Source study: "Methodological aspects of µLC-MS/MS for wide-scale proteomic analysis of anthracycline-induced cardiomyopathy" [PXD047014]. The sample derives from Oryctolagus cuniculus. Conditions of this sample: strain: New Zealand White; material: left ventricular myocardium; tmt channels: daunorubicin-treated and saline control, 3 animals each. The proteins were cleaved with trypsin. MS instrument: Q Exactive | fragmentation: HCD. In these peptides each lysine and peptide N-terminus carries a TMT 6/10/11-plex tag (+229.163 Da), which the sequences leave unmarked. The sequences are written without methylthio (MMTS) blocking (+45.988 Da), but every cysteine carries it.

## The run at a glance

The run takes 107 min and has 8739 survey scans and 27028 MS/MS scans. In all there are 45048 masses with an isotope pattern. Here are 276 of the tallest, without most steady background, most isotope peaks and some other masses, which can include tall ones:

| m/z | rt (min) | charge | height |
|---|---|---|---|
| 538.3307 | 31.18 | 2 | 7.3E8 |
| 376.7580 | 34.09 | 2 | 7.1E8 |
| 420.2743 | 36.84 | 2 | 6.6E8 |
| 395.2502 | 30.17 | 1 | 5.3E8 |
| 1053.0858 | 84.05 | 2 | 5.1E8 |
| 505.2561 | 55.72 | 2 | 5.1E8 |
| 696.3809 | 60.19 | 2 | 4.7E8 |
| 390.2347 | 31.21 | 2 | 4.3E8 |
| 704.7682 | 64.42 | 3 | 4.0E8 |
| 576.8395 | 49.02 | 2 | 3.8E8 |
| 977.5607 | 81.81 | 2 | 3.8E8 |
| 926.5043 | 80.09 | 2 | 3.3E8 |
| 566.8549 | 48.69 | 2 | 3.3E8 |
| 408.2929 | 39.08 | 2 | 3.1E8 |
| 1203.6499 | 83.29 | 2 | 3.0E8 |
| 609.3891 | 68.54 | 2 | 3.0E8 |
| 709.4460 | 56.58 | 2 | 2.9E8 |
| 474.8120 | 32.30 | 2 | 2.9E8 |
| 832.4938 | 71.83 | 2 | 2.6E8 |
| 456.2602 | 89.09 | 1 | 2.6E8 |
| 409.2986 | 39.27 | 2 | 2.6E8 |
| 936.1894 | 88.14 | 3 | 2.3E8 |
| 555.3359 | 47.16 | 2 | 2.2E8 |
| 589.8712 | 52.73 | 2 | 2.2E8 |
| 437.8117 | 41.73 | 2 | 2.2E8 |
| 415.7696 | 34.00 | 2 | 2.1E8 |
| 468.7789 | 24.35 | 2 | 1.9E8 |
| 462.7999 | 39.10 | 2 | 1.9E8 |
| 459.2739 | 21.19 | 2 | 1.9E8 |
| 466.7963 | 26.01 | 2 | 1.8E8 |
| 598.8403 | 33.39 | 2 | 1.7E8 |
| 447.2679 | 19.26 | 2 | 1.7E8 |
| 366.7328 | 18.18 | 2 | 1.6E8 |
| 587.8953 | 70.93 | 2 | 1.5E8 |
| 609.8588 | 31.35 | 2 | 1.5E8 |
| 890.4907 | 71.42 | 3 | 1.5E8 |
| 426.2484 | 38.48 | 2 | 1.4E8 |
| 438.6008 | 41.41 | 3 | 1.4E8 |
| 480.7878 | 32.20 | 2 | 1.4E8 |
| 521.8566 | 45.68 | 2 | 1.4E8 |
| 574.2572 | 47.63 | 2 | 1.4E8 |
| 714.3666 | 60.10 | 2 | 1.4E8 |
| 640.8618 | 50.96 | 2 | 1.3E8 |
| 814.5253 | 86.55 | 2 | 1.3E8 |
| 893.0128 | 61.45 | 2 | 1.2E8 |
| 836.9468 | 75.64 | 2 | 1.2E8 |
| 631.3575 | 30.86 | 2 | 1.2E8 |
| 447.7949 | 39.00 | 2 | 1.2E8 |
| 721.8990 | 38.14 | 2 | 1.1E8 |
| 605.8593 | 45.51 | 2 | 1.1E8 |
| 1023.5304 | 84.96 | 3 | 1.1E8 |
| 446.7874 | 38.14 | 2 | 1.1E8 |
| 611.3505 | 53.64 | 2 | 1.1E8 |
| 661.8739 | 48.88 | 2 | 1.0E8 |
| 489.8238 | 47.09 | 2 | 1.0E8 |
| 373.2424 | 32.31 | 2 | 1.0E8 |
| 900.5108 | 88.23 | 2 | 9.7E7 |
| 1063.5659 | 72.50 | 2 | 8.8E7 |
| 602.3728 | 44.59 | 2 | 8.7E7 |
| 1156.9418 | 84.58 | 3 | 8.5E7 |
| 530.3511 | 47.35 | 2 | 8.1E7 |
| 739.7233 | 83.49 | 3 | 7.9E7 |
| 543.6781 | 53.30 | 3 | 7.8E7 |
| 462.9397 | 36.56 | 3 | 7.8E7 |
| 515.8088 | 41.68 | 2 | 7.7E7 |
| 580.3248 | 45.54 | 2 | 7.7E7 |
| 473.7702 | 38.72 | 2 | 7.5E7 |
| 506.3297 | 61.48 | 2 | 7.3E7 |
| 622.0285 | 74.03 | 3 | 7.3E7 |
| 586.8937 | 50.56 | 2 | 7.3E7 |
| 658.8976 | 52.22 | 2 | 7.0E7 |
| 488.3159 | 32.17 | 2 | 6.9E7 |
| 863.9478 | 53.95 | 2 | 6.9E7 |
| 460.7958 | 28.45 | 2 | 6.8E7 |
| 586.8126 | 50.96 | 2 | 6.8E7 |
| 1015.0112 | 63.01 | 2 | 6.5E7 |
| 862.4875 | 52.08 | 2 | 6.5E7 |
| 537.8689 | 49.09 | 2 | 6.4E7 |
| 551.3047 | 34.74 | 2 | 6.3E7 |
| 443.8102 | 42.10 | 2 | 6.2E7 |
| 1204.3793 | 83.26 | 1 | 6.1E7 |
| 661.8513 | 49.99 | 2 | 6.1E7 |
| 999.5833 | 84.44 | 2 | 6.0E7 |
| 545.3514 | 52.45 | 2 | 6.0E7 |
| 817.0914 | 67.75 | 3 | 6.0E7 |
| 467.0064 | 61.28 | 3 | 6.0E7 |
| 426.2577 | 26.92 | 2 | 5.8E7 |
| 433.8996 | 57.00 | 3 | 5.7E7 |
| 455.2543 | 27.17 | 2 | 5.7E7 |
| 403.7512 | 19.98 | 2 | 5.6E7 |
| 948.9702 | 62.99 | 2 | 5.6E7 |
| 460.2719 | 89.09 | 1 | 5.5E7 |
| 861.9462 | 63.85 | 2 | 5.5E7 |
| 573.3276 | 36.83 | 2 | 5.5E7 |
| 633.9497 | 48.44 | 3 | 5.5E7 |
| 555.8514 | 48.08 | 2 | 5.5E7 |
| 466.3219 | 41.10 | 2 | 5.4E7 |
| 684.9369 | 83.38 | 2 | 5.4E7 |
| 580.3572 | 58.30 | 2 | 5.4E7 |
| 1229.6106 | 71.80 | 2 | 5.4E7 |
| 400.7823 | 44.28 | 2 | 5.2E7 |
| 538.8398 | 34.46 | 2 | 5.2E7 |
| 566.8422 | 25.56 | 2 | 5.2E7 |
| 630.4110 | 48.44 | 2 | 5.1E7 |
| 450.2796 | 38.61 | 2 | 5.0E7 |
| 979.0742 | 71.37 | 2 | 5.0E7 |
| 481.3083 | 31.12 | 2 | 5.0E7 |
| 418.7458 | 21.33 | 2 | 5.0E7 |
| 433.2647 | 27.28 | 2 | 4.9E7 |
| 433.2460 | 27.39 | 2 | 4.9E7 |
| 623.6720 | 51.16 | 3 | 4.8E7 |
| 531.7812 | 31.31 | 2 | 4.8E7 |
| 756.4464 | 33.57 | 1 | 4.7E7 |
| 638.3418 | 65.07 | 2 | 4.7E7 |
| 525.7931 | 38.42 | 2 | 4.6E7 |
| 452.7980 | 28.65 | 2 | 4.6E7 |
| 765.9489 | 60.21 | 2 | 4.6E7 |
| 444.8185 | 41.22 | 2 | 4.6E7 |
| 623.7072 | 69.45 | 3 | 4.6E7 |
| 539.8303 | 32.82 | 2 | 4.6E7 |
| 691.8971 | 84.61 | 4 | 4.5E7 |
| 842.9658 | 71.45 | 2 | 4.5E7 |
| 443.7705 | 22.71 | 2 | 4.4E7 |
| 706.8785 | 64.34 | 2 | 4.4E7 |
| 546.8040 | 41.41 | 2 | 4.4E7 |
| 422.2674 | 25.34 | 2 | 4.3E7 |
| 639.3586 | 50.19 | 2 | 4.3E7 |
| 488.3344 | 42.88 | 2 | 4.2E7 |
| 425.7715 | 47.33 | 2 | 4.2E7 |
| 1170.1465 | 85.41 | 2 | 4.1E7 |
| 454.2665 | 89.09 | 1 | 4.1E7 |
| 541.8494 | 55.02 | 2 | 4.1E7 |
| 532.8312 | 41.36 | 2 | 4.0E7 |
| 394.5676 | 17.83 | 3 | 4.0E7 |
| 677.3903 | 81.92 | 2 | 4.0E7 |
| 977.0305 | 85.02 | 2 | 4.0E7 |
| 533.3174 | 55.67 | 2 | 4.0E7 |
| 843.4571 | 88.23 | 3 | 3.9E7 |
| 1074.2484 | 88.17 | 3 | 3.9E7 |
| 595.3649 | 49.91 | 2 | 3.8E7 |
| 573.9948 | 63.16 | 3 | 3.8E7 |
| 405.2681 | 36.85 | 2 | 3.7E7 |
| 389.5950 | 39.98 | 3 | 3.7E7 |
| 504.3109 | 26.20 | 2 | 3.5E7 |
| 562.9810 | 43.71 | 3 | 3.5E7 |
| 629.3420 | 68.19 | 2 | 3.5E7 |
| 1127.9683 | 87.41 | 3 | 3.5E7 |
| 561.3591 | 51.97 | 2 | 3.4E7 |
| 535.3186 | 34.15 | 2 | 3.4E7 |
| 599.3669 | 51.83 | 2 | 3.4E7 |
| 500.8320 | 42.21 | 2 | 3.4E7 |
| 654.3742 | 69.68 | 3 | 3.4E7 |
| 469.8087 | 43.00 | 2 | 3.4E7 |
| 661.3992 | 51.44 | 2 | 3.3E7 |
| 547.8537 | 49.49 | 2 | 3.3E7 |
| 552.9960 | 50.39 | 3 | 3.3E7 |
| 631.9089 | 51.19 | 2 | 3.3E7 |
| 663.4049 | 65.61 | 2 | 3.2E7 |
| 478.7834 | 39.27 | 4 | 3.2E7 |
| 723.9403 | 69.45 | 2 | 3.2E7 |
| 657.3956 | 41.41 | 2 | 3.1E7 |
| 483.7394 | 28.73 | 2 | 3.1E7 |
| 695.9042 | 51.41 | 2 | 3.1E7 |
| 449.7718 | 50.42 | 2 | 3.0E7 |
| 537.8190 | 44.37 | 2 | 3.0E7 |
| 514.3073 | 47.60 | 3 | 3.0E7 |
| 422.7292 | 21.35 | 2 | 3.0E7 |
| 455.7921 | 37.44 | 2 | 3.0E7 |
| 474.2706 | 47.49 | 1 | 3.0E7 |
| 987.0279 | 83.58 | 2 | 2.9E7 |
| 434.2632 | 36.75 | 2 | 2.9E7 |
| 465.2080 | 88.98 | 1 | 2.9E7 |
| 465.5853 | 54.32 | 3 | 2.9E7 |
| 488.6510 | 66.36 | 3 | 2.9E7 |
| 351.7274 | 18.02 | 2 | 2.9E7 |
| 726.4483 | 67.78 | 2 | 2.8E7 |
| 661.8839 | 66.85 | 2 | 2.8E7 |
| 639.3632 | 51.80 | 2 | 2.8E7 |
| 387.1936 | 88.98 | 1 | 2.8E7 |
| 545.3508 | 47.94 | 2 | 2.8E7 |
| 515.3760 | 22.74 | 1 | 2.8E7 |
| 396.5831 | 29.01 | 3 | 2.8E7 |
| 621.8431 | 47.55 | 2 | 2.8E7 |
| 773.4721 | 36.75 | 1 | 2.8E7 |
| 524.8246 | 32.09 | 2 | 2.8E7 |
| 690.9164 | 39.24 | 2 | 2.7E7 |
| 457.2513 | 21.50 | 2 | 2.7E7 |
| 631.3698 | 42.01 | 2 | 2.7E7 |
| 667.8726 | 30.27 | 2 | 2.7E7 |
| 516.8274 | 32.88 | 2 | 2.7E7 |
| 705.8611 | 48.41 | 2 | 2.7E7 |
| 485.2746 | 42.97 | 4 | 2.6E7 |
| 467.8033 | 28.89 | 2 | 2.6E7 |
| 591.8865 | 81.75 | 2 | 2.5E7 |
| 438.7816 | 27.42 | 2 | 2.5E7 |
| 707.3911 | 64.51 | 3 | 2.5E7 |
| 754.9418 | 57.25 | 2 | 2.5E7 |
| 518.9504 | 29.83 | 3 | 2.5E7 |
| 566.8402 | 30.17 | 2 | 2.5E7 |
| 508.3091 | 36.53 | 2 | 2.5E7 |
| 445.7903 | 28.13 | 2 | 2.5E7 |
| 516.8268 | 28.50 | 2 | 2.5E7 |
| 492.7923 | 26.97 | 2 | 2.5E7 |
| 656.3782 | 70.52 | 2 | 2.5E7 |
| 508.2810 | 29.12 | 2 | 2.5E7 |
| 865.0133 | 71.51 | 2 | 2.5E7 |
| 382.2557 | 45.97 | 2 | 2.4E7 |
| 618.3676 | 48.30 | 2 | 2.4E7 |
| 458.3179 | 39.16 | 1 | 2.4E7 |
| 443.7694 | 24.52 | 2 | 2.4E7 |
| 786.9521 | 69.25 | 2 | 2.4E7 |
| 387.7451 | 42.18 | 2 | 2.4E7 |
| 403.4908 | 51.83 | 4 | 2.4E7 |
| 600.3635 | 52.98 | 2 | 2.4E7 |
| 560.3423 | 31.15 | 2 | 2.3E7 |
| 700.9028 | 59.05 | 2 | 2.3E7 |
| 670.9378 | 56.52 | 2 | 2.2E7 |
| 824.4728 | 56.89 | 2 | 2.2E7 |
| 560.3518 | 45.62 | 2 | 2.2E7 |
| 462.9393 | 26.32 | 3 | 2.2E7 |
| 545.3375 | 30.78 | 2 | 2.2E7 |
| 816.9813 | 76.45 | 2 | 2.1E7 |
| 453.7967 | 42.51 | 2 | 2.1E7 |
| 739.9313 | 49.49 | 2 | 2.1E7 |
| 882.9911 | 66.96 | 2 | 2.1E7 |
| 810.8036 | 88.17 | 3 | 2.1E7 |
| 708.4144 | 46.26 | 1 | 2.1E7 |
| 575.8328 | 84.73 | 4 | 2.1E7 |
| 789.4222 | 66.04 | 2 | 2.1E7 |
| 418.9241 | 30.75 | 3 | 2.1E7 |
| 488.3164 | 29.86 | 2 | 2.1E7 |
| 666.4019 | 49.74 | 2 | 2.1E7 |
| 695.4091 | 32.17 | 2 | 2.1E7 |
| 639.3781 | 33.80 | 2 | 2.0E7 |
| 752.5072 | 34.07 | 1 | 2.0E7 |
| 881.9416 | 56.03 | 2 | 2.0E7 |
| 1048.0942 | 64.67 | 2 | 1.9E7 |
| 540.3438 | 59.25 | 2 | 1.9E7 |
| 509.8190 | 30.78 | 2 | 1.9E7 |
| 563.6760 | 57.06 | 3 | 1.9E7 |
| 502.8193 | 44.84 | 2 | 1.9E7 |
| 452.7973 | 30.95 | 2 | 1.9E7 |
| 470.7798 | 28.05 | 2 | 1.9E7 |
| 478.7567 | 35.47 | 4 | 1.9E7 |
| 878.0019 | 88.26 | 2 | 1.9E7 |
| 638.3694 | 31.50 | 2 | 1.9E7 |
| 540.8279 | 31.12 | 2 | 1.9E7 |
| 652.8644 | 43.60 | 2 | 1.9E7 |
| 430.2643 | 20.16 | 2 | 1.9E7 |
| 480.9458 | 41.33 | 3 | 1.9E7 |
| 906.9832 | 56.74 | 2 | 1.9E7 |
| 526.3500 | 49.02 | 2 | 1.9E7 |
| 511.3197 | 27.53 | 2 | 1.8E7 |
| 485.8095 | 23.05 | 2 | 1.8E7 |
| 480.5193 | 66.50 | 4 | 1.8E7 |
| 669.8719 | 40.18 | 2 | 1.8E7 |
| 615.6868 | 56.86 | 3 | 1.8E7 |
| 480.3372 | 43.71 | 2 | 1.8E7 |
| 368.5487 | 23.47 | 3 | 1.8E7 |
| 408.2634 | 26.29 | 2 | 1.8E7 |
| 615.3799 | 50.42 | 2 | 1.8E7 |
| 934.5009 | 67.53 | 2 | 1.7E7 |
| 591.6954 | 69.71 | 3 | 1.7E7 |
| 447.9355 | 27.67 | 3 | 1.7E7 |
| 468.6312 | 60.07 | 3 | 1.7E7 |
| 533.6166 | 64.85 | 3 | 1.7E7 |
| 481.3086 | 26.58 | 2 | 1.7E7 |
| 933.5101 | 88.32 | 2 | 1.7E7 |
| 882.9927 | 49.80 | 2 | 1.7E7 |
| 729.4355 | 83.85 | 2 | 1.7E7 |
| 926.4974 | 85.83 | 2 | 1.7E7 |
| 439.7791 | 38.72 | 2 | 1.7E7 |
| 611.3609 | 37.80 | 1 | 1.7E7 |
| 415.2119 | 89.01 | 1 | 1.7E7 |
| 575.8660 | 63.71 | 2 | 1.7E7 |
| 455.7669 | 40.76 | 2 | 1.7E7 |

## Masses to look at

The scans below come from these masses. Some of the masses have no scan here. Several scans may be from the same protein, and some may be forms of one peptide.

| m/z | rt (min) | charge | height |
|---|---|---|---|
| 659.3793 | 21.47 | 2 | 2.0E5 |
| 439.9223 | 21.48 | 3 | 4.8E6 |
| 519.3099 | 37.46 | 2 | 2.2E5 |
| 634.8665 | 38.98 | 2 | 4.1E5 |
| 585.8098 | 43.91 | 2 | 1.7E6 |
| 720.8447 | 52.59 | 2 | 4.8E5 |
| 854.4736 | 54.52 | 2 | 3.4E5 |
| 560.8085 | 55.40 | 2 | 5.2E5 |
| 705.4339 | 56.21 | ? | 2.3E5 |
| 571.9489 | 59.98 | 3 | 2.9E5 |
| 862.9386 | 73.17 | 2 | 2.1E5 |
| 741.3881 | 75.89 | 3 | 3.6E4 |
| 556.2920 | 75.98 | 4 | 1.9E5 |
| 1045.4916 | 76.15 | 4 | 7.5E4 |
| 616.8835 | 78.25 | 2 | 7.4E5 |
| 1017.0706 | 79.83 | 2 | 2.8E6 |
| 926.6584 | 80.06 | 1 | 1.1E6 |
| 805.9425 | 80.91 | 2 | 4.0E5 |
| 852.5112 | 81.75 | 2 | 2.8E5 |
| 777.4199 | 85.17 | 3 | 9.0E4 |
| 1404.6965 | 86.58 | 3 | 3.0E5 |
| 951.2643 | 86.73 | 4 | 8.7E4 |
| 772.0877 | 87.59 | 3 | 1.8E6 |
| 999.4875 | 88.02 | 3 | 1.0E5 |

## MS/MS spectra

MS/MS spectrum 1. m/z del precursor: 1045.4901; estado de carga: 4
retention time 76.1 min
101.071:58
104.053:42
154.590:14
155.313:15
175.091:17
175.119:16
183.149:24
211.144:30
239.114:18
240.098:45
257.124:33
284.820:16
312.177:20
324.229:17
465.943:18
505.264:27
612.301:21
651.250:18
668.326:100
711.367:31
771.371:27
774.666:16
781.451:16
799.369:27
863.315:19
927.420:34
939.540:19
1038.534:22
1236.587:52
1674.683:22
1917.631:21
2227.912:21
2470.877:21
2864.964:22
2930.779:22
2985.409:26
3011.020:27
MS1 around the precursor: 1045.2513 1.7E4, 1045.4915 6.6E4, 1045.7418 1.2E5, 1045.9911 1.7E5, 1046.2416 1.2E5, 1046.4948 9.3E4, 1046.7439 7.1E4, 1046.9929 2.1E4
Assignment: GSMYMQQQQPLLSTQDFNMAADIDPQNADVYHHR
Posterior probability: 90%
Source protein: Mitochondrial import receptor subunit TOM70 (TOMM70, G1SF32)
Peak identities: {"175.12": "y1", "312.18": "y2", "612.30": "y4", "711.37": "y5", "1236.59": "y10", "505.26": "b3", "668.33": "b4", "799.37": "b5", "927.42": "b6", "771.37": "a5", "324.23": "PLL internal", "101.07": "imm Q", "104.05": "imm M"}

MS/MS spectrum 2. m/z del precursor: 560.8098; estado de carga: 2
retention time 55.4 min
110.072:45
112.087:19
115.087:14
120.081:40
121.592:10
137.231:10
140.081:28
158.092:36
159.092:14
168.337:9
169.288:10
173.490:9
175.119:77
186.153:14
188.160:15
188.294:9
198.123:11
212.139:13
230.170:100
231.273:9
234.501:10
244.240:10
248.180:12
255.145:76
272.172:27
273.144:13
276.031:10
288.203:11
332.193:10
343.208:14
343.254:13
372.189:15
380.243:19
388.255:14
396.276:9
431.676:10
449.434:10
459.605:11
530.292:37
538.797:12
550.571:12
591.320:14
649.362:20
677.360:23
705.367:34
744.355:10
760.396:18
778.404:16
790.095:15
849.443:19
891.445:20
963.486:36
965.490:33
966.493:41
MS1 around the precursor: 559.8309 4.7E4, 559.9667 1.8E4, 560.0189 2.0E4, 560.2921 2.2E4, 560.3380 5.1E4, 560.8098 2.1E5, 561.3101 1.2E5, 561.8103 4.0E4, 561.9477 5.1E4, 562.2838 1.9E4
Assignment: WNFTAPR
Posterior probability: 80%
Source protein: Cytoskeleton-associated protein 5 (CKAP5, G1TB71), if the peptide is right
Peak identities: {"175.12": "y1", "272.17": "y2", "343.21": "y3", "591.32": "y5", "705.37": "y6", "530.29": "b2", "677.36": "b3", "778.40": "b4", "849.44": "b5", "158.09": "y1-NH3", "255.15": "y2-NH3", "760.40": "b4-H2O", "388.26": "a1", "649.36": "a3", "112.09": "imm R-NH3", "120.08": "imm F", "159.09": "imm W", "230.17": "whole tag"}

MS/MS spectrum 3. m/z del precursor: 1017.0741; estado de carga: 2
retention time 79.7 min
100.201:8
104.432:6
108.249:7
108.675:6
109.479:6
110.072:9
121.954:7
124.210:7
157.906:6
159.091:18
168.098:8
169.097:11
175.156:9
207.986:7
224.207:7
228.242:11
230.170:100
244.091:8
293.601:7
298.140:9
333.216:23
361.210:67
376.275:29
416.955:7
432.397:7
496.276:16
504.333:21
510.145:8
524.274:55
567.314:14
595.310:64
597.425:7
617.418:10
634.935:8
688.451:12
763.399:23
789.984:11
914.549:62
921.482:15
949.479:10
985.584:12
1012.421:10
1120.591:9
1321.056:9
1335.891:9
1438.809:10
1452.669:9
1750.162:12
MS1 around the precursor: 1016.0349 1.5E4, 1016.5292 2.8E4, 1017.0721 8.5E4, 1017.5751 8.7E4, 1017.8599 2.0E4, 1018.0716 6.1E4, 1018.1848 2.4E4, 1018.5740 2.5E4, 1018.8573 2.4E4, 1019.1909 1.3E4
Assignment: MYAPAWVAPEALQK
Posterior probability: 99%
Source protein: Scaffold protein ILK (ILK, A0A5F9DJG1)
Peak identities: {"376.28": "y1", "504.33": "y2", "617.42": "y3", "688.45": "y4", "914.55": "y6", "985.58": "y7", "361.21": "b1", "524.27": "b2", "595.31": "b3", "763.40": "b5", "949.48": "b6", "333.22": "a1", "496.28": "a2", "567.31": "a3", "921.48": "a6", "169.10": "AP internal", "298.14": "APE internal", "159.09": "imm W", "230.17": "whole tag"}

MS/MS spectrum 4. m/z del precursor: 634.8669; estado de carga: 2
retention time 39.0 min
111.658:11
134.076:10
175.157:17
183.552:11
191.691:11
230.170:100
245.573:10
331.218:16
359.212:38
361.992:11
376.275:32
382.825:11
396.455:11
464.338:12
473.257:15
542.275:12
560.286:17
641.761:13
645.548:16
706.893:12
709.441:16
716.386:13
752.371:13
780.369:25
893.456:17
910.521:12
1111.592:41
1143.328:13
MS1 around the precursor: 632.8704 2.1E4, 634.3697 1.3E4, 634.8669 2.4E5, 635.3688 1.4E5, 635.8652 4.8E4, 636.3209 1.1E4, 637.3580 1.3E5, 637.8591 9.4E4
Assignment: ENSGYLK
Posterior probability: 60%
Source protein: Mitochondrial import receptor subunit TOM70 (TOMM70, G1SF32), if the peptide is right
Peak identities: {"376.28": "y1", "709.44": "y4", "910.52": "y6", "359.21": "b1", "473.26": "b2", "560.29": "b3", "780.37": "b5", "893.46": "b6", "542.28": "b3-H2O", "331.22": "a1", "752.37": "a5", "230.17": "whole tag"}

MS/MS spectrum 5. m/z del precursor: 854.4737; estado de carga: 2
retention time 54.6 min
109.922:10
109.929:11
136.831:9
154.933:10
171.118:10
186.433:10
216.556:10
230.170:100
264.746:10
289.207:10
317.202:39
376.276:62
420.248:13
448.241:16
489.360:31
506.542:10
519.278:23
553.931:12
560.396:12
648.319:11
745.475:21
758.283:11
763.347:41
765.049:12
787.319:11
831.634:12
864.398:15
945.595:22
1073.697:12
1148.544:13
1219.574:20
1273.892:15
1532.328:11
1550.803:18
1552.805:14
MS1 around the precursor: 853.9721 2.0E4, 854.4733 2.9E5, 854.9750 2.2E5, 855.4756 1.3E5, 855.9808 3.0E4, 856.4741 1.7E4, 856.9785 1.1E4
Assignment: SMAEDTVNAAIK
Posterior probability: 99%
Source protein: Glycerol-3-phosphate dehydrogenase (GPD2, A0A5F9D6B6)
Peak identities: {"376.28": "y1", "489.36": "y2", "560.40": "y3", "745.48": "y5", "945.60": "y7", "317.20": "b1", "448.24": "b2", "519.28": "b3", "648.32": "b4", "763.35": "b5", "864.40": "b6", "1148.54": "b9", "1219.57": "b10", "289.21": "a1", "420.25": "a2", "230.17": "whole tag"}

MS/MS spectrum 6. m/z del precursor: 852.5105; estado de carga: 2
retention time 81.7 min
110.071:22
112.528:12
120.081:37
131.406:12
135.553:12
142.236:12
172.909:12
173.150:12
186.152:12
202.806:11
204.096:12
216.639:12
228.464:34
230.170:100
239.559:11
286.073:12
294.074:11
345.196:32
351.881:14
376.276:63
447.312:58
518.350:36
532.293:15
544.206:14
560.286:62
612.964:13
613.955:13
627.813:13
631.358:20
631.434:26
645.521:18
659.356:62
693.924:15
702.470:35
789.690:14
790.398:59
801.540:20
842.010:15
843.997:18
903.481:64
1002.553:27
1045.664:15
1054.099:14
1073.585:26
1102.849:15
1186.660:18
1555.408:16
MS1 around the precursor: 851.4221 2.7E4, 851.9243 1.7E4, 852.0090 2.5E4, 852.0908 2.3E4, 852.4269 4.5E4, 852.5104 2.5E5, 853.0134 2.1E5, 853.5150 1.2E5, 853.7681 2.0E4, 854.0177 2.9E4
Assignment: DTNVMLVALAAK
Posterior probability: 99%
Source protein: Cytoskeleton-associated protein 5 (CKAP5, G1TB71)
Peak identities: {"376.28": "y1", "447.31": "y2", "518.35": "y3", "631.43": "y4", "702.47": "y5", "801.54": "y6", "1045.66": "y8", "345.20": "b1", "560.29": "b3", "659.36": "b4", "790.40": "b5", "903.48": "b6", "1002.55": "b7", "1073.59": "b8", "1186.66": "b9", "532.29": "a3", "631.36": "a4", "844.00": "prec-NH3++", "230.17": "whole tag"}

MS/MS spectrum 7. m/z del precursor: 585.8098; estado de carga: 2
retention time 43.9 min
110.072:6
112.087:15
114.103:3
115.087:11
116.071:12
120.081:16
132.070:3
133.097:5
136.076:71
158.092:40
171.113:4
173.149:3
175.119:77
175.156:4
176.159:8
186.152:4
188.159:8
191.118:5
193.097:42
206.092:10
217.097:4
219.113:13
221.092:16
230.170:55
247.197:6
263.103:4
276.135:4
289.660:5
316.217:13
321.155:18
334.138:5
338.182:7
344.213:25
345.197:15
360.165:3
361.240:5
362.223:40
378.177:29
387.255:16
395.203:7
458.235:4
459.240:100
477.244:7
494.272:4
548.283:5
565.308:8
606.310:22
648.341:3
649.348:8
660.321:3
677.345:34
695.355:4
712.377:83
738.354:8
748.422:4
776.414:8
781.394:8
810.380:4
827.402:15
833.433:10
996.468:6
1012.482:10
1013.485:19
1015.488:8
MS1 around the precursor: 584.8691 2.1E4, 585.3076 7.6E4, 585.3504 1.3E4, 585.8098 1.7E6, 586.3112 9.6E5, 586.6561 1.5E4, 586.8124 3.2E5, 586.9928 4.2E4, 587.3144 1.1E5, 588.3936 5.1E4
Assignment: NN[Deamidated]FAVGYR
Posterior probability: 99%
Source protein: Non-selective voltage-gated ion channel VDAC2 (VDAC2, P68003)
Peak identities: {"175.12": "y1", "338.18": "y2", "395.20": "y3", "494.27": "y4", "565.31": "y5", "712.38": "y6", "827.40": "y7", "344.21": "b1", "459.24": "b2", "606.31": "b3", "677.35": "b4", "776.41": "b5", "833.43": "b6", "158.09": "y1-NH3", "321.16": "y2-NH3", "378.18": "y3-NH3", "477.24": "y4-NH3", "548.28": "y5-NH3", "695.36": "y6-NH3", "810.38": "y7-NH3", "660.32": "b4-NH3", "316.22": "a1", "649.35": "a4", "748.42": "a5", "171.11": "AV internal", "191.12": "FA-CO internal", "193.10": "GY-CO internal", "219.11": "FA internal", "221.09": "GY internal", "263.10": "N[Deamidated]F internal", "334.14": "N[Deamidated]FA internal", "112.09": "imm R-NH3", "120.08": "imm F", "136.08": "imm Y", "230.17": "whole tag"}

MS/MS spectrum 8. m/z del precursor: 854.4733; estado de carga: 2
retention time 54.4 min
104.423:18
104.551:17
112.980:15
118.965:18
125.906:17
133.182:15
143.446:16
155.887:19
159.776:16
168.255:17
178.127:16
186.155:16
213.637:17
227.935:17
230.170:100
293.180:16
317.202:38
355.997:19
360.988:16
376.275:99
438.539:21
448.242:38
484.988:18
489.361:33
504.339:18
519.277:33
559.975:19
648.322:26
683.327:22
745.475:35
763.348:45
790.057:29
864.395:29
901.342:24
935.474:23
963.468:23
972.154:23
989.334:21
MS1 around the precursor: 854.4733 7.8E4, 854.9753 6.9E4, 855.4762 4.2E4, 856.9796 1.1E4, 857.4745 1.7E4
Same precursor as scan 5 and at about the same time. Recurring here: scan 5's b2, b3, b4, b5, b6, y1, y2 and y5.
Assignment: SMAEDTVNAAIK
Posterior probability: 99%
Source protein: Glycerol-3-phosphate dehydrogenase (GPD2, A0A5F9D6B6)
Peak identities: {"376.28": "y1", "489.36": "y2", "745.48": "y5", "317.20": "b1", "448.24": "b2", "519.28": "b3", "648.32": "b4", "763.35": "b5", "864.40": "b6", "963.47": "b7", "935.47": "a7", "230.17": "whole tag"}

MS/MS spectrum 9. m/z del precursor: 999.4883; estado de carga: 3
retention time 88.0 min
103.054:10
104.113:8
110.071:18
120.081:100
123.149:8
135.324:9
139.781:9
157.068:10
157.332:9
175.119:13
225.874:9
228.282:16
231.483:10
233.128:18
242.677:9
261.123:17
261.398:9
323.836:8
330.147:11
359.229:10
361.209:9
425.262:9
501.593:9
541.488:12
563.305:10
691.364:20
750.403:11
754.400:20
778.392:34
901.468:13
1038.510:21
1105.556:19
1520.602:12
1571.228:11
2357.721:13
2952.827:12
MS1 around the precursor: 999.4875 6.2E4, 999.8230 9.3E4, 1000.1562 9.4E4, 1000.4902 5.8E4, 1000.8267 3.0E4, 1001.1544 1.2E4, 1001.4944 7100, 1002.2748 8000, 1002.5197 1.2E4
Assignment: MTTQSPYFNFSNMLGFFPMTIHR
Posterior probability: 90%
Source protein: NADH-ubiquinone oxidoreductase chain 5 (MT-ND5, O79437)
Peak identities: {"175.12": "y1", "425.26": "y3", "754.40": "y6", "901.47": "y7", "1105.56": "y9", "361.21": "b1", "563.31": "b3", "691.36": "b4", "778.39": "b5", "1038.51": "b7", "750.40": "a5", "233.13": "PY-CO internal", "261.12": "PY internal", "330.15": "PMT internal", "110.07": "imm H", "120.08": "imm F"}

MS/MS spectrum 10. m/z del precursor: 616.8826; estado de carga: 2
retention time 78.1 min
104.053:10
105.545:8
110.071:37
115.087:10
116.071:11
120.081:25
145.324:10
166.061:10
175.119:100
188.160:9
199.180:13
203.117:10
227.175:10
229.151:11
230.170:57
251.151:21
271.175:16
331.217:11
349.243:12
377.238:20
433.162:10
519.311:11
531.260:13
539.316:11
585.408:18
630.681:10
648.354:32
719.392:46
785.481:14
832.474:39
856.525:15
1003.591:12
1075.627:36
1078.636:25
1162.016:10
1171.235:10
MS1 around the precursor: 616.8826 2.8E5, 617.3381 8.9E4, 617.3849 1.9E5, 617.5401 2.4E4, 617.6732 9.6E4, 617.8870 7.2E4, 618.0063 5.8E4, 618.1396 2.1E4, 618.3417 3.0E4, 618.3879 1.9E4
Assignment: FAAEALLLR
Posterior probability: 99%
Source protein: Mitochondrial import receptor subunit TOM70 (TOMM70, G1SF32)
Peak identities: {"175.12": "y1", "585.41": "y5", "785.48": "y7", "856.53": "y8", "377.24": "b1", "519.31": "b3", "648.35": "b4", "719.39": "b5", "832.47": "b6", "271.18": "y2-NH3", "349.24": "a1", "199.18": "LL-CO internal", "227.18": "LL internal", "120.08": "imm F", "230.17": "whole tag"}

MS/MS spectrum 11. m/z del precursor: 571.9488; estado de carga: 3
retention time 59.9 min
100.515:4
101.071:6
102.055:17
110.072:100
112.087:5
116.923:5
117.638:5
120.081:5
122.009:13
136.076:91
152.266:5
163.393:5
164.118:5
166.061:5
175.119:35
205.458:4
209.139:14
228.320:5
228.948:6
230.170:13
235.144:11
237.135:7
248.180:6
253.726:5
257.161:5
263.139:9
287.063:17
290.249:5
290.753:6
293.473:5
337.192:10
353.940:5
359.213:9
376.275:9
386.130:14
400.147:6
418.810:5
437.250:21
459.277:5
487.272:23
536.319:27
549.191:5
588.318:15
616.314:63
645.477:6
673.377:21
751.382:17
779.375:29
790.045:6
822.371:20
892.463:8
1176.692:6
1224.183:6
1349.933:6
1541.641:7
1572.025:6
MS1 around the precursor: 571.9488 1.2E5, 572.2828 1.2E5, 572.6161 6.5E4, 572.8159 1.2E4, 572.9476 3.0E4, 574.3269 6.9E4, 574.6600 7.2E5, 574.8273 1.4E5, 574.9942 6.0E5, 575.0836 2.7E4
Assignment: EQEYLCHVYVR
Posterior probability: 99%
Source protein: YKT6 v-SNARE homolog (A0A5F9DRA0)
Peak identities: {"175.12": "y1", "437.25": "y3", "536.32": "y4", "673.38": "y5", "337.19": "y5++", "822.37": "y6", "359.21": "b1", "487.27": "b2", "616.31": "b3", "779.38": "b4", "892.46": "b5", "257.16": "y2-NH3", "459.28": "a2", "588.32": "a3", "751.38": "a4", "209.14": "HV-CO internal", "235.14": "VY-CO internal", "237.14": "HV internal", "263.14": "VY internal", "287.06": "CH internal", "386.13": "CHV internal", "400.15": "LCH internal", "549.19": "CHVY internal", "101.07": "imm Q", "102.06": "imm E", "110.07": "imm H", "112.09": "imm R-NH3", "136.08": "imm Y", "230.17": "whole tag"}

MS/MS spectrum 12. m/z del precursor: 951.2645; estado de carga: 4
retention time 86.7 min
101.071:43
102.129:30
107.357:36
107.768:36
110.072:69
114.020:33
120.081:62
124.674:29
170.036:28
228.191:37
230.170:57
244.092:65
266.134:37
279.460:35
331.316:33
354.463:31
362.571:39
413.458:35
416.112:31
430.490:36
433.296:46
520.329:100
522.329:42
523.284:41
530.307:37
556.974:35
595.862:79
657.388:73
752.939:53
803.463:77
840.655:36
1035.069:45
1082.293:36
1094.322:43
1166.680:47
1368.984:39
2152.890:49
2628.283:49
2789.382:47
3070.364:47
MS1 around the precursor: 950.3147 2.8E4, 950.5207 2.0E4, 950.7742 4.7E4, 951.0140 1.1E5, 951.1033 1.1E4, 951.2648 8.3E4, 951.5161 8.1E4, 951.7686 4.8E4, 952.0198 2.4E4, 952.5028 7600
Assignment: IKVDEFVTNTLSFDQINEAFELMHSGK as its M+2 isotope
Posterior probability: 90%
Source protein: Alcohol dehydrogenase class-3 (ADH5, A0A5F9CY33)
Peak identities: {"433.30": "y2", "520.33": "y3", "657.39": "y4", "522.33": "b5++", "595.86": "b6++", "752.94": "b9++", "803.46": "b10++", "101.07": "imm Q", "110.07": "imm H", "120.08": "imm F", "230.17": "whole tag"}

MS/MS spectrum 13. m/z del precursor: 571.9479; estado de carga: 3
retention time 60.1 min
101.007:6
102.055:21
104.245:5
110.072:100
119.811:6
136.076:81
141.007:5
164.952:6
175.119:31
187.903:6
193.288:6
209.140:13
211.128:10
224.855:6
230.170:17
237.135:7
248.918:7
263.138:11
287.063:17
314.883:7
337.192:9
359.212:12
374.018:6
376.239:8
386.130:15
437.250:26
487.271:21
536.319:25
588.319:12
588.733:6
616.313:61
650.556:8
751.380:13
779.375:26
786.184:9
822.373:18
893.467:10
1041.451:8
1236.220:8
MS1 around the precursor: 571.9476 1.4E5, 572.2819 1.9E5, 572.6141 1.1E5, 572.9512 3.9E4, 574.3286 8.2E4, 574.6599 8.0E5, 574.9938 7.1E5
Same precursor as scan 11 and at about the same time. Shared peaks include that scan's b2, b3, b4, y1, y3, y4, y5++ and y6.
Assignment: EQEYLCHVYVR
Posterior probability: 99%
Source protein: YKT6 v-SNARE homolog (A0A5F9DRA0)
Peak identities: {"175.12": "y1", "437.25": "y3", "536.32": "y4", "337.19": "y5++", "822.37": "y6", "359.21": "b1", "487.27": "b2", "616.31": "b3", "779.38": "b4", "1041.45": "b6", "588.32": "a3", "751.38": "a4", "209.14": "HV-CO internal", "237.14": "HV internal", "263.14": "VY internal", "287.06": "CH internal", "386.13": "CHV internal", "102.06": "imm E", "110.07": "imm H", "136.08": "imm Y", "230.17": "whole tag"}

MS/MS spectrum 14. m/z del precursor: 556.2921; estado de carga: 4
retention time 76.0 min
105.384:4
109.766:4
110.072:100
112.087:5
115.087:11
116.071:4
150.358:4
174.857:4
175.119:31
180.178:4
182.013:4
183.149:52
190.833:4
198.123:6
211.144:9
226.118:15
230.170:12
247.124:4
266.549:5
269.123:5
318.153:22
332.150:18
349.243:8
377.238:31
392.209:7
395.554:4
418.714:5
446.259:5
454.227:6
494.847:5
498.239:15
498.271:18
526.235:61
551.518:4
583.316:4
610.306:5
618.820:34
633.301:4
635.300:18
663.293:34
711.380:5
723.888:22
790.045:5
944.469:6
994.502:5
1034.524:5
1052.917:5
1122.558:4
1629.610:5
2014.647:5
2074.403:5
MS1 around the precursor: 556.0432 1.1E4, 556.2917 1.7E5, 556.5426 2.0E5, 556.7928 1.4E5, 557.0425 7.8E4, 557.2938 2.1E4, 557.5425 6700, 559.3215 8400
Assignment: FCHLPIPQLDREPPER
Posterior probability: 99%
Source protein: Latent-transforming growth factor beta-binding protein 2 (LTBP2, G1T6Q0)
Peak identities: {"175.12": "y1", "498.27": "y4", "392.21": "y6++", "618.82": "y10++", "723.89": "y12++", "377.24": "b1", "526.24": "b2", "663.29": "b3", "332.15": "b3++", "994.50": "y8-NH3", "1122.56": "y9-NH3", "610.31": "y10-NH3++", "349.24": "a1", "498.24": "a2", "635.30": "a3", "183.15": "LP-CO internal", "198.12": "PQ-CO internal", "211.14": "LP internal", "226.12": "PQ internal", "454.23": "PQLD internal", "110.07": "imm H", "112.09": "imm R-NH3", "230.17": "whole tag"}

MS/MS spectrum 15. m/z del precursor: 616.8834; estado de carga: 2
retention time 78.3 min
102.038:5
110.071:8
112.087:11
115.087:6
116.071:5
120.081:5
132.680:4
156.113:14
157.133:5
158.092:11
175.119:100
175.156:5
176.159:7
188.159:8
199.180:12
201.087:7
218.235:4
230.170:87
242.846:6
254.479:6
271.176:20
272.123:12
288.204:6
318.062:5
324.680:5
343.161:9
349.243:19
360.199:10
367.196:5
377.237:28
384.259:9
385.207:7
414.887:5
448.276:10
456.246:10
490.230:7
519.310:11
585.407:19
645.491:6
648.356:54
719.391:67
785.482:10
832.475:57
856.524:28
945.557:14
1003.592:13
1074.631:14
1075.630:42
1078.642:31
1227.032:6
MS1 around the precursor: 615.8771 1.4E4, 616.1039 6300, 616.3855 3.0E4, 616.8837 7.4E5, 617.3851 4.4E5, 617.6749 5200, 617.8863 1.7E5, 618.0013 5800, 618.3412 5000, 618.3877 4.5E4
The same precursor as scan 10 and at about the same time. The peaks in common include that scan's b3, b4, b5, b6, y1, y5, y7 and y8.
Assignment: FAAEALLLR
Posterior probability: 99%
Source protein: Mitochondrial import receptor subunit TOM70 (TOMM70, G1SF32)
Peak identities: {"175.12": "y1", "288.20": "y2", "585.41": "y5", "785.48": "y7", "856.52": "y8", "377.24": "b1", "448.28": "b2", "519.31": "b3", "648.36": "b4", "719.39": "b5", "832.48": "b6", "945.56": "b7", "158.09": "y1-NH3", "271.18": "y2-NH3", "384.26": "y3-NH3", "349.24": "a1", "201.09": "AE internal", "272.12": "AAE internal", "343.16": "AAEA internal", "385.21": "AEAL internal", "112.09": "imm R-NH3", "120.08": "imm F", "230.17": "whole tag"}

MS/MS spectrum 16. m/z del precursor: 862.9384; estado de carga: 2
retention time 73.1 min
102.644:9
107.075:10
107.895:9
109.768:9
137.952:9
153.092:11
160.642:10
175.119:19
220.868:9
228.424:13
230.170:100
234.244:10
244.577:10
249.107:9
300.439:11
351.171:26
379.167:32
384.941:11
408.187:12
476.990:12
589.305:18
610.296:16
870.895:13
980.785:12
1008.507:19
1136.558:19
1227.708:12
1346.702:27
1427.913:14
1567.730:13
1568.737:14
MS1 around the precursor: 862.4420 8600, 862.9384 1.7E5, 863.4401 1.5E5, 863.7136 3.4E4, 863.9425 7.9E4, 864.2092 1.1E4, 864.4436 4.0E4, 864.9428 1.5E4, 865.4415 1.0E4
Assignment: CPIQGLVEGQSYR
Posterior probability: 90%
Source protein: Myomesin-3 (MYOM3, G1SRL1)
Peak identities: {"175.12": "y1", "610.30": "y5", "1008.51": "y9", "1136.56": "y10", "1346.70": "y12", "379.17": "b1", "589.31": "b3", "408.19": "y3-NH3", "351.17": "a1", "230.17": "whole tag"}

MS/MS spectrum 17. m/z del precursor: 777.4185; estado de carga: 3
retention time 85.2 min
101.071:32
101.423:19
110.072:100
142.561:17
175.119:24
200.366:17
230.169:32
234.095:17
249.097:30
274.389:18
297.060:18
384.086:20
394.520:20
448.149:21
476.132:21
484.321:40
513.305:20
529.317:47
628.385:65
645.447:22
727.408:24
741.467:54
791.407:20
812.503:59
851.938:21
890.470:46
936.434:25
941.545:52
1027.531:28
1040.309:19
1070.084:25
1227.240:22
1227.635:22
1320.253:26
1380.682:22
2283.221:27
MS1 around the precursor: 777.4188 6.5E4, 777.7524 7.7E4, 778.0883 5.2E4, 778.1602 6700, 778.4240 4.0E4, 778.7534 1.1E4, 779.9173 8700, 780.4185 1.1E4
Assignment: LEGVLAEVAQHYQDM[Oxidation]LIR
Posterior probability: 90%
Source protein: Ras GTPase-activating-like protein IQGAP1 (IQGAP1, U3KM82)
Peak identities: {"175.12": "y1", "791.41": "y6", "851.94": "y14++", "529.32": "b3", "628.39": "b4", "741.47": "b5", "812.50": "b6", "941.55": "b7", "484.32": "y4-CH4SO", "727.41": "y6-CH4SO", "890.47": "y7-CH4SO", "1027.53": "y8-CH4SO", "101.07": "imm Q", "110.07": "imm H", "230.17": "whole tag"}

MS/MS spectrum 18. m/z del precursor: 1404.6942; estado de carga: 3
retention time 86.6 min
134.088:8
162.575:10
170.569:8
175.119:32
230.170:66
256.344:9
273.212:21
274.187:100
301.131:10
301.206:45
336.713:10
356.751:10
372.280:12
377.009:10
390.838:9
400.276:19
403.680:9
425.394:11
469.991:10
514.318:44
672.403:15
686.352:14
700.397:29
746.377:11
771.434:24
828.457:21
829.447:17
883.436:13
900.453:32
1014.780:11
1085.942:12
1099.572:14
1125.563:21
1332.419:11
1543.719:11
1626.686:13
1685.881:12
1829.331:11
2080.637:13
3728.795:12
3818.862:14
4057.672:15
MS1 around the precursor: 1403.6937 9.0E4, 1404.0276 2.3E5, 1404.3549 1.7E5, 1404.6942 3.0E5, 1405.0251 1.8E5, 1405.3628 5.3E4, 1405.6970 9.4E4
Assignment: AVNWAGVGDLSAPSSLFECKEWTMPQPGPPYDVR as its M+3 isotope
Posterior probability: 90%
Source protein: Myomesin-3 (MYOM3, G1SRL1)
Peak identities: {"175.12": "y1", "274.19": "y2", "746.38": "y6", "900.45": "y8", "1125.56": "y10", "301.21": "b1", "400.28": "b2", "514.32": "b3", "700.40": "b4", "771.43": "b5", "828.46": "b6", "1099.57": "b9", "883.44": "y8-NH3", "273.21": "a1", "372.28": "a2", "672.40": "a4", "301.13": "NW internal", "230.17": "whole tag"}

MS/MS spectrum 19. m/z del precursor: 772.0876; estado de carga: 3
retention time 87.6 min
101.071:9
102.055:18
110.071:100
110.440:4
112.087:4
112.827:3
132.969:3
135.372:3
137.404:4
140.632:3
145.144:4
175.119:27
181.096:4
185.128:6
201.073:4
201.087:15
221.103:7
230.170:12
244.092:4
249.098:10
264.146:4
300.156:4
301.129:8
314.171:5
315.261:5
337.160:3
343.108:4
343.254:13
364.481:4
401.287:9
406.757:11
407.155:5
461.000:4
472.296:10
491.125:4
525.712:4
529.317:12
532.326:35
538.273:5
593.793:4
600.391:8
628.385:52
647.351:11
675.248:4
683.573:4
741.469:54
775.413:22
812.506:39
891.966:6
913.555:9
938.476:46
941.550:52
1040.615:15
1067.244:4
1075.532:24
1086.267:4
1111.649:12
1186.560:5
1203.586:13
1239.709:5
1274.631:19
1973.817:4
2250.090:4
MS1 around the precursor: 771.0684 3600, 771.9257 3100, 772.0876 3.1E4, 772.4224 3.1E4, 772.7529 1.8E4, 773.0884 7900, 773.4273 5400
Against scan 17, this peptide measures about 15.99 Da lighter. Recurring here: scan 17's b3, b4, b5, b6, b7 and y1. Shifted by that mass: scan 17's y6 to 775.41.
Assignment: LEGVLAEVAQHYQDMLIR
Posterior probability: 99%
Source protein: Ras GTPase-activating-like protein IQGAP1 (IQGAP1, U3KM82)
Peak identities: {"175.12": "y1", "401.29": "y3", "532.33": "y4", "647.35": "y5", "775.41": "y6", "938.48": "y7", "1075.53": "y8", "538.27": "y8++", "1203.59": "y9", "1274.63": "y10", "343.25": "b1", "472.30": "b2", "529.32": "b3", "628.39": "b4", "741.47": "b5", "812.51": "b6", "941.55": "b7", "1040.62": "b8", "1111.65": "b9", "1239.71": "b10", "891.97": "b14++", "1186.56": "y9-NH3", "593.79": "y9-NH3++", "315.26": "a1", "600.39": "a4", "913.56": "a7", "185.13": "LA internal", "201.09": "AE internal", "244.09": "QD internal", "300.16": "AEV internal", "301.13": "HY internal", "314.17": "LAE internal", "337.16": "AQH internal", "407.16": "YQD internal", "101.07": "imm Q", "102.06": "imm E", "110.07": "imm H", "112.09": "imm R-NH3", "230.17": "whole tag"}

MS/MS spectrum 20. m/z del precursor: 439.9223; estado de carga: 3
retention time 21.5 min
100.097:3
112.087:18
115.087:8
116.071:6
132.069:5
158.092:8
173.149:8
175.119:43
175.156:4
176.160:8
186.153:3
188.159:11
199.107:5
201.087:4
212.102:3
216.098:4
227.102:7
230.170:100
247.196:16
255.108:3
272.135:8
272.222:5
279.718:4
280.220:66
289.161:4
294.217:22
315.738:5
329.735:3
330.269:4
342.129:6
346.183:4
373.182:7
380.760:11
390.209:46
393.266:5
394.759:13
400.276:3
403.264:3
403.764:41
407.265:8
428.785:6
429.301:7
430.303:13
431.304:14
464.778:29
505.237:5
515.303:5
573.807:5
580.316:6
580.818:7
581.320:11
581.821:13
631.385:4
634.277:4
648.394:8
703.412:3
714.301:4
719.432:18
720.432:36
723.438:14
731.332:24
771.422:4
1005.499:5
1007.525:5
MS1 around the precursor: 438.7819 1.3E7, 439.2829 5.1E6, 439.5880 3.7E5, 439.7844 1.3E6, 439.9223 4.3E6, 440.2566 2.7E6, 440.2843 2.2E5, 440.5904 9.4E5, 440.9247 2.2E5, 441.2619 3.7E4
Assignment: KPEDTNR
Posterior probability: 99%
Source protein: Scaffold protein ILK (ILK, A0A5F9DJG1)
Peak identities: {"175.12": "y1", "289.16": "y2", "390.21": "y3", "505.24": "y4", "634.28": "y5", "731.33": "y6", "294.22": "b1++", "407.27": "b3++", "464.78": "b4++", "515.30": "b5++", "158.09": "y1-NH3", "272.14": "y2-NH3", "373.18": "y3-NH3", "714.30": "y6-NH3", "342.13": "PED internal", "112.09": "imm R-NH3", "230.17": "whole tag"}

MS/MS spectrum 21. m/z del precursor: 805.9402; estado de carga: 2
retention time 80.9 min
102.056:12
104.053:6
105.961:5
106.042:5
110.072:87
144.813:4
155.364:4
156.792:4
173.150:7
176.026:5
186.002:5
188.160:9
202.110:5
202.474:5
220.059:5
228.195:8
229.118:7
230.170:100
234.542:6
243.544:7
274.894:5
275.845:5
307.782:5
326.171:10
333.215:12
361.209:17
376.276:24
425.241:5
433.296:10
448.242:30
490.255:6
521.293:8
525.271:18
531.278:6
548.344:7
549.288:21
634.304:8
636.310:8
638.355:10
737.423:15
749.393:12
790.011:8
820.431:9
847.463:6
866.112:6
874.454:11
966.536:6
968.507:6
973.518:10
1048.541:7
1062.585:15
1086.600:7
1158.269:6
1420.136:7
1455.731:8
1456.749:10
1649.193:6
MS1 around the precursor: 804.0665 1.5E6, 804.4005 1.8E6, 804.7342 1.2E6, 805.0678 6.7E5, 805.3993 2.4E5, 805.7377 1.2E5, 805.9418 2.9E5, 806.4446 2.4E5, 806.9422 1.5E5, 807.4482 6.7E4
Assignment: MSTPVEVLCK
Posterior probability: 99%
Source protein: Casein kinase I isoform alpha (CSNK1A1, P67828)
Peak identities: {"376.28": "y1", "525.27": "y2", "638.36": "y3", "737.42": "y4", "1062.59": "y7", "361.21": "b1", "448.24": "b2", "549.29": "b3", "874.45": "b6", "973.52": "b7", "1086.60": "b8", "531.28": "b3-H2O", "333.22": "a1", "521.29": "a3", "326.17": "PVE internal", "425.24": "PVEV internal", "102.06": "imm E", "104.05": "imm M", "230.17": "whole tag"}

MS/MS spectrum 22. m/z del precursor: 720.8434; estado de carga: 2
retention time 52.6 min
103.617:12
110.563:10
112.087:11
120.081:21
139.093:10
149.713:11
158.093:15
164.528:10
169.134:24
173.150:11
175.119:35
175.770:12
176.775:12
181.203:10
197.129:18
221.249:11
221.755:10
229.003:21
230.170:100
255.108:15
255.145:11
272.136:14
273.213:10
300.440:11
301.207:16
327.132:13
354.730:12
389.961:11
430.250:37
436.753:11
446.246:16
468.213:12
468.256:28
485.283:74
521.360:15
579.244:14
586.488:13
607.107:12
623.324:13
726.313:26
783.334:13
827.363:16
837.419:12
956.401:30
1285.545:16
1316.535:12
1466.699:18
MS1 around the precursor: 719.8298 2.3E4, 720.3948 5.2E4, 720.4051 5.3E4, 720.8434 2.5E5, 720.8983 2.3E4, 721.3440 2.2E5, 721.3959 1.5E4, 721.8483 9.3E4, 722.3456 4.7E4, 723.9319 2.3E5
Assignment: AECFTEPVNR
Posterior probability: 99%
Source protein: Glycerol-3-phosphate dehydrogenase (GPD2, A0A5F9D6B6)
Peak identities: {"175.12": "y1", "485.28": "y4", "301.21": "b1", "430.25": "b2", "579.24": "b3", "726.31": "b4", "827.36": "b5", "956.40": "b6", "158.09": "y1-NH3", "272.14": "y2-NH3", "468.26": "y4-NH3", "273.21": "a1", "112.09": "imm R-NH3", "120.08": "imm F", "230.17": "whole tag"}

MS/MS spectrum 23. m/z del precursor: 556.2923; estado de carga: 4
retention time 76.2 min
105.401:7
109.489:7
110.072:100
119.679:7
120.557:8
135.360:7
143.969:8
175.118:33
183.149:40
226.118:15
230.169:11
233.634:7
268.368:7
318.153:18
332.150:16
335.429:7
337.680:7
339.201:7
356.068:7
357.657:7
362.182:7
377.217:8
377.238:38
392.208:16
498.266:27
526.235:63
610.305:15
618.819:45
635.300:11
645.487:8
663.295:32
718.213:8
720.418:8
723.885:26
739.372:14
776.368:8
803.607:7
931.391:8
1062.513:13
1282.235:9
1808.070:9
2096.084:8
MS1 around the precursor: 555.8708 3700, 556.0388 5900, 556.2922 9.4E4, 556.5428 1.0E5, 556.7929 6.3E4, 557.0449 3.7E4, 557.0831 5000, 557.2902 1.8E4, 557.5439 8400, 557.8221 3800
The same precursor as scan 14 and at about the same time. Shared peaks include that scan's b2, b3, b3++, y1, y4, y6++, y10++ and y12++.
Assignment: FCHLPIPQLDREPPER
Posterior probability: 99%
Source protein: Latent-transforming growth factor beta-binding protein 2 (LTBP2, G1T6Q0)
Peak identities: {"175.12": "y1", "498.27": "y4", "392.21": "y6++", "618.82": "y10++", "723.89": "y12++", "377.24": "b1", "526.24": "b2", "663.30": "b3", "332.15": "b3++", "610.31": "y10-NH3++", "635.30": "a3", "226.12": "PQ internal", "339.20": "IPQ internal", "739.37": "PQLDRE internal", "110.07": "imm H", "230.17": "whole tag"}

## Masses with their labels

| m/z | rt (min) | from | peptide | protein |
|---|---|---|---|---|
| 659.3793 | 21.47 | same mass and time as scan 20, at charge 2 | KPEDTNR | ILK |
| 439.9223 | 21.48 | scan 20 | KPEDTNR | ILK |
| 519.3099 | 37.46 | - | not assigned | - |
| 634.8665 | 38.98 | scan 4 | ENSGYLK (uncertain) | TOMM70, if the peptide is right |
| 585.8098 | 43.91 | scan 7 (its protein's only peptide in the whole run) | NN[Deamidated]FAVGYR | VDAC2 (rests on one peptide) |
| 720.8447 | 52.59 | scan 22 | AECFTEPVNR | GPD2 |
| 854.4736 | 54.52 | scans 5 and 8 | SMAEDTVNAAIK | GPD2 |
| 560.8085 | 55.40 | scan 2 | WNFTAPR (uncertain) | CKAP5, if the peptide is right |
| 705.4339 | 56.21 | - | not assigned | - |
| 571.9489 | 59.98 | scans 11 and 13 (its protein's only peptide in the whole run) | EQEYLCHVYVR | YKT6 v-SNARE homolog (A0A5F9DRA0) (rests on one peptide) |
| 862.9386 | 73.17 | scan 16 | CPIQGLVEGQSYR | MYOM3 |
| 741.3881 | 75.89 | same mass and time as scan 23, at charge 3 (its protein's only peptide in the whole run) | FCHLPIPQLDREPPER | LTBP2 (rests on one peptide) |
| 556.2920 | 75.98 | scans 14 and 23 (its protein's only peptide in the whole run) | FCHLPIPQLDREPPER | LTBP2 (rests on one peptide) |
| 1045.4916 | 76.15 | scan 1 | GSMYMQQQQPLLSTQDFNMAADIDPQNADVYHHR | TOMM70 |
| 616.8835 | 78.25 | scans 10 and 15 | FAAEALLLR | TOMM70 |
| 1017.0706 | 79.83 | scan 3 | MYAPAWVAPEALQK | ILK |
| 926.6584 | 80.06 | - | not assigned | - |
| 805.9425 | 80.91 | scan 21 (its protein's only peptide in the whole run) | MSTPVEVLCK | CSNK1A1 (rests on one peptide) |
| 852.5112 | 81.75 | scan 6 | DTNVMLVALAAK | CKAP5 |
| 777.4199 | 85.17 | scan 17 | LEGVLAEVAQHYQDM[Oxidation]LIR | IQGAP1 |
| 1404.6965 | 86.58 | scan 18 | AVNWAGVGDLSAPSSLFECKEWTMPQPGPPYDVR as its M+3 isotope | MYOM3 |
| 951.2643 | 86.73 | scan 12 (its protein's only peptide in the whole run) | IKVDEFVTNTLSFDQINEAFELMHSGK as its M+2 isotope | ADH5 (rests on one peptide) |
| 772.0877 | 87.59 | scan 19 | LEGVLAEVAQHYQDMLIR | IQGAP1 |
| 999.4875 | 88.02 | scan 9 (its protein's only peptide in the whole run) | MTTQSPYFNFSNMLGFFPMTIHR | MT-ND5 (rests on one peptide) |

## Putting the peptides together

- Scans 1, 10 and 15: 2 peptides of Mitochondrial import receptor subunit TOM70 (TOMM70, G1SF32). These scans cover residues 327-335 and 374-407 of its 608 residues. Scan 4 may belong here too.
- Scans 3 and 20: 2 peptides of Scaffold protein ILK (ILK, A0A5F9DJG1). These scans cover residues 350-370 of its 510 residues.
- Scans 5, 8 and 22: 2 peptides of Glycerol-3-phosphate dehydrogenase (GPD2, A0A5F9D6B6). These scans cover residues 143-152 and 542-553 of its 827 residues.
- Scans 16 and 18: 2 peptides of Myomesin-3 (MYOM3, G1SRL1). These scans cover residues 433-445 and 778-811 of its 1424 residues.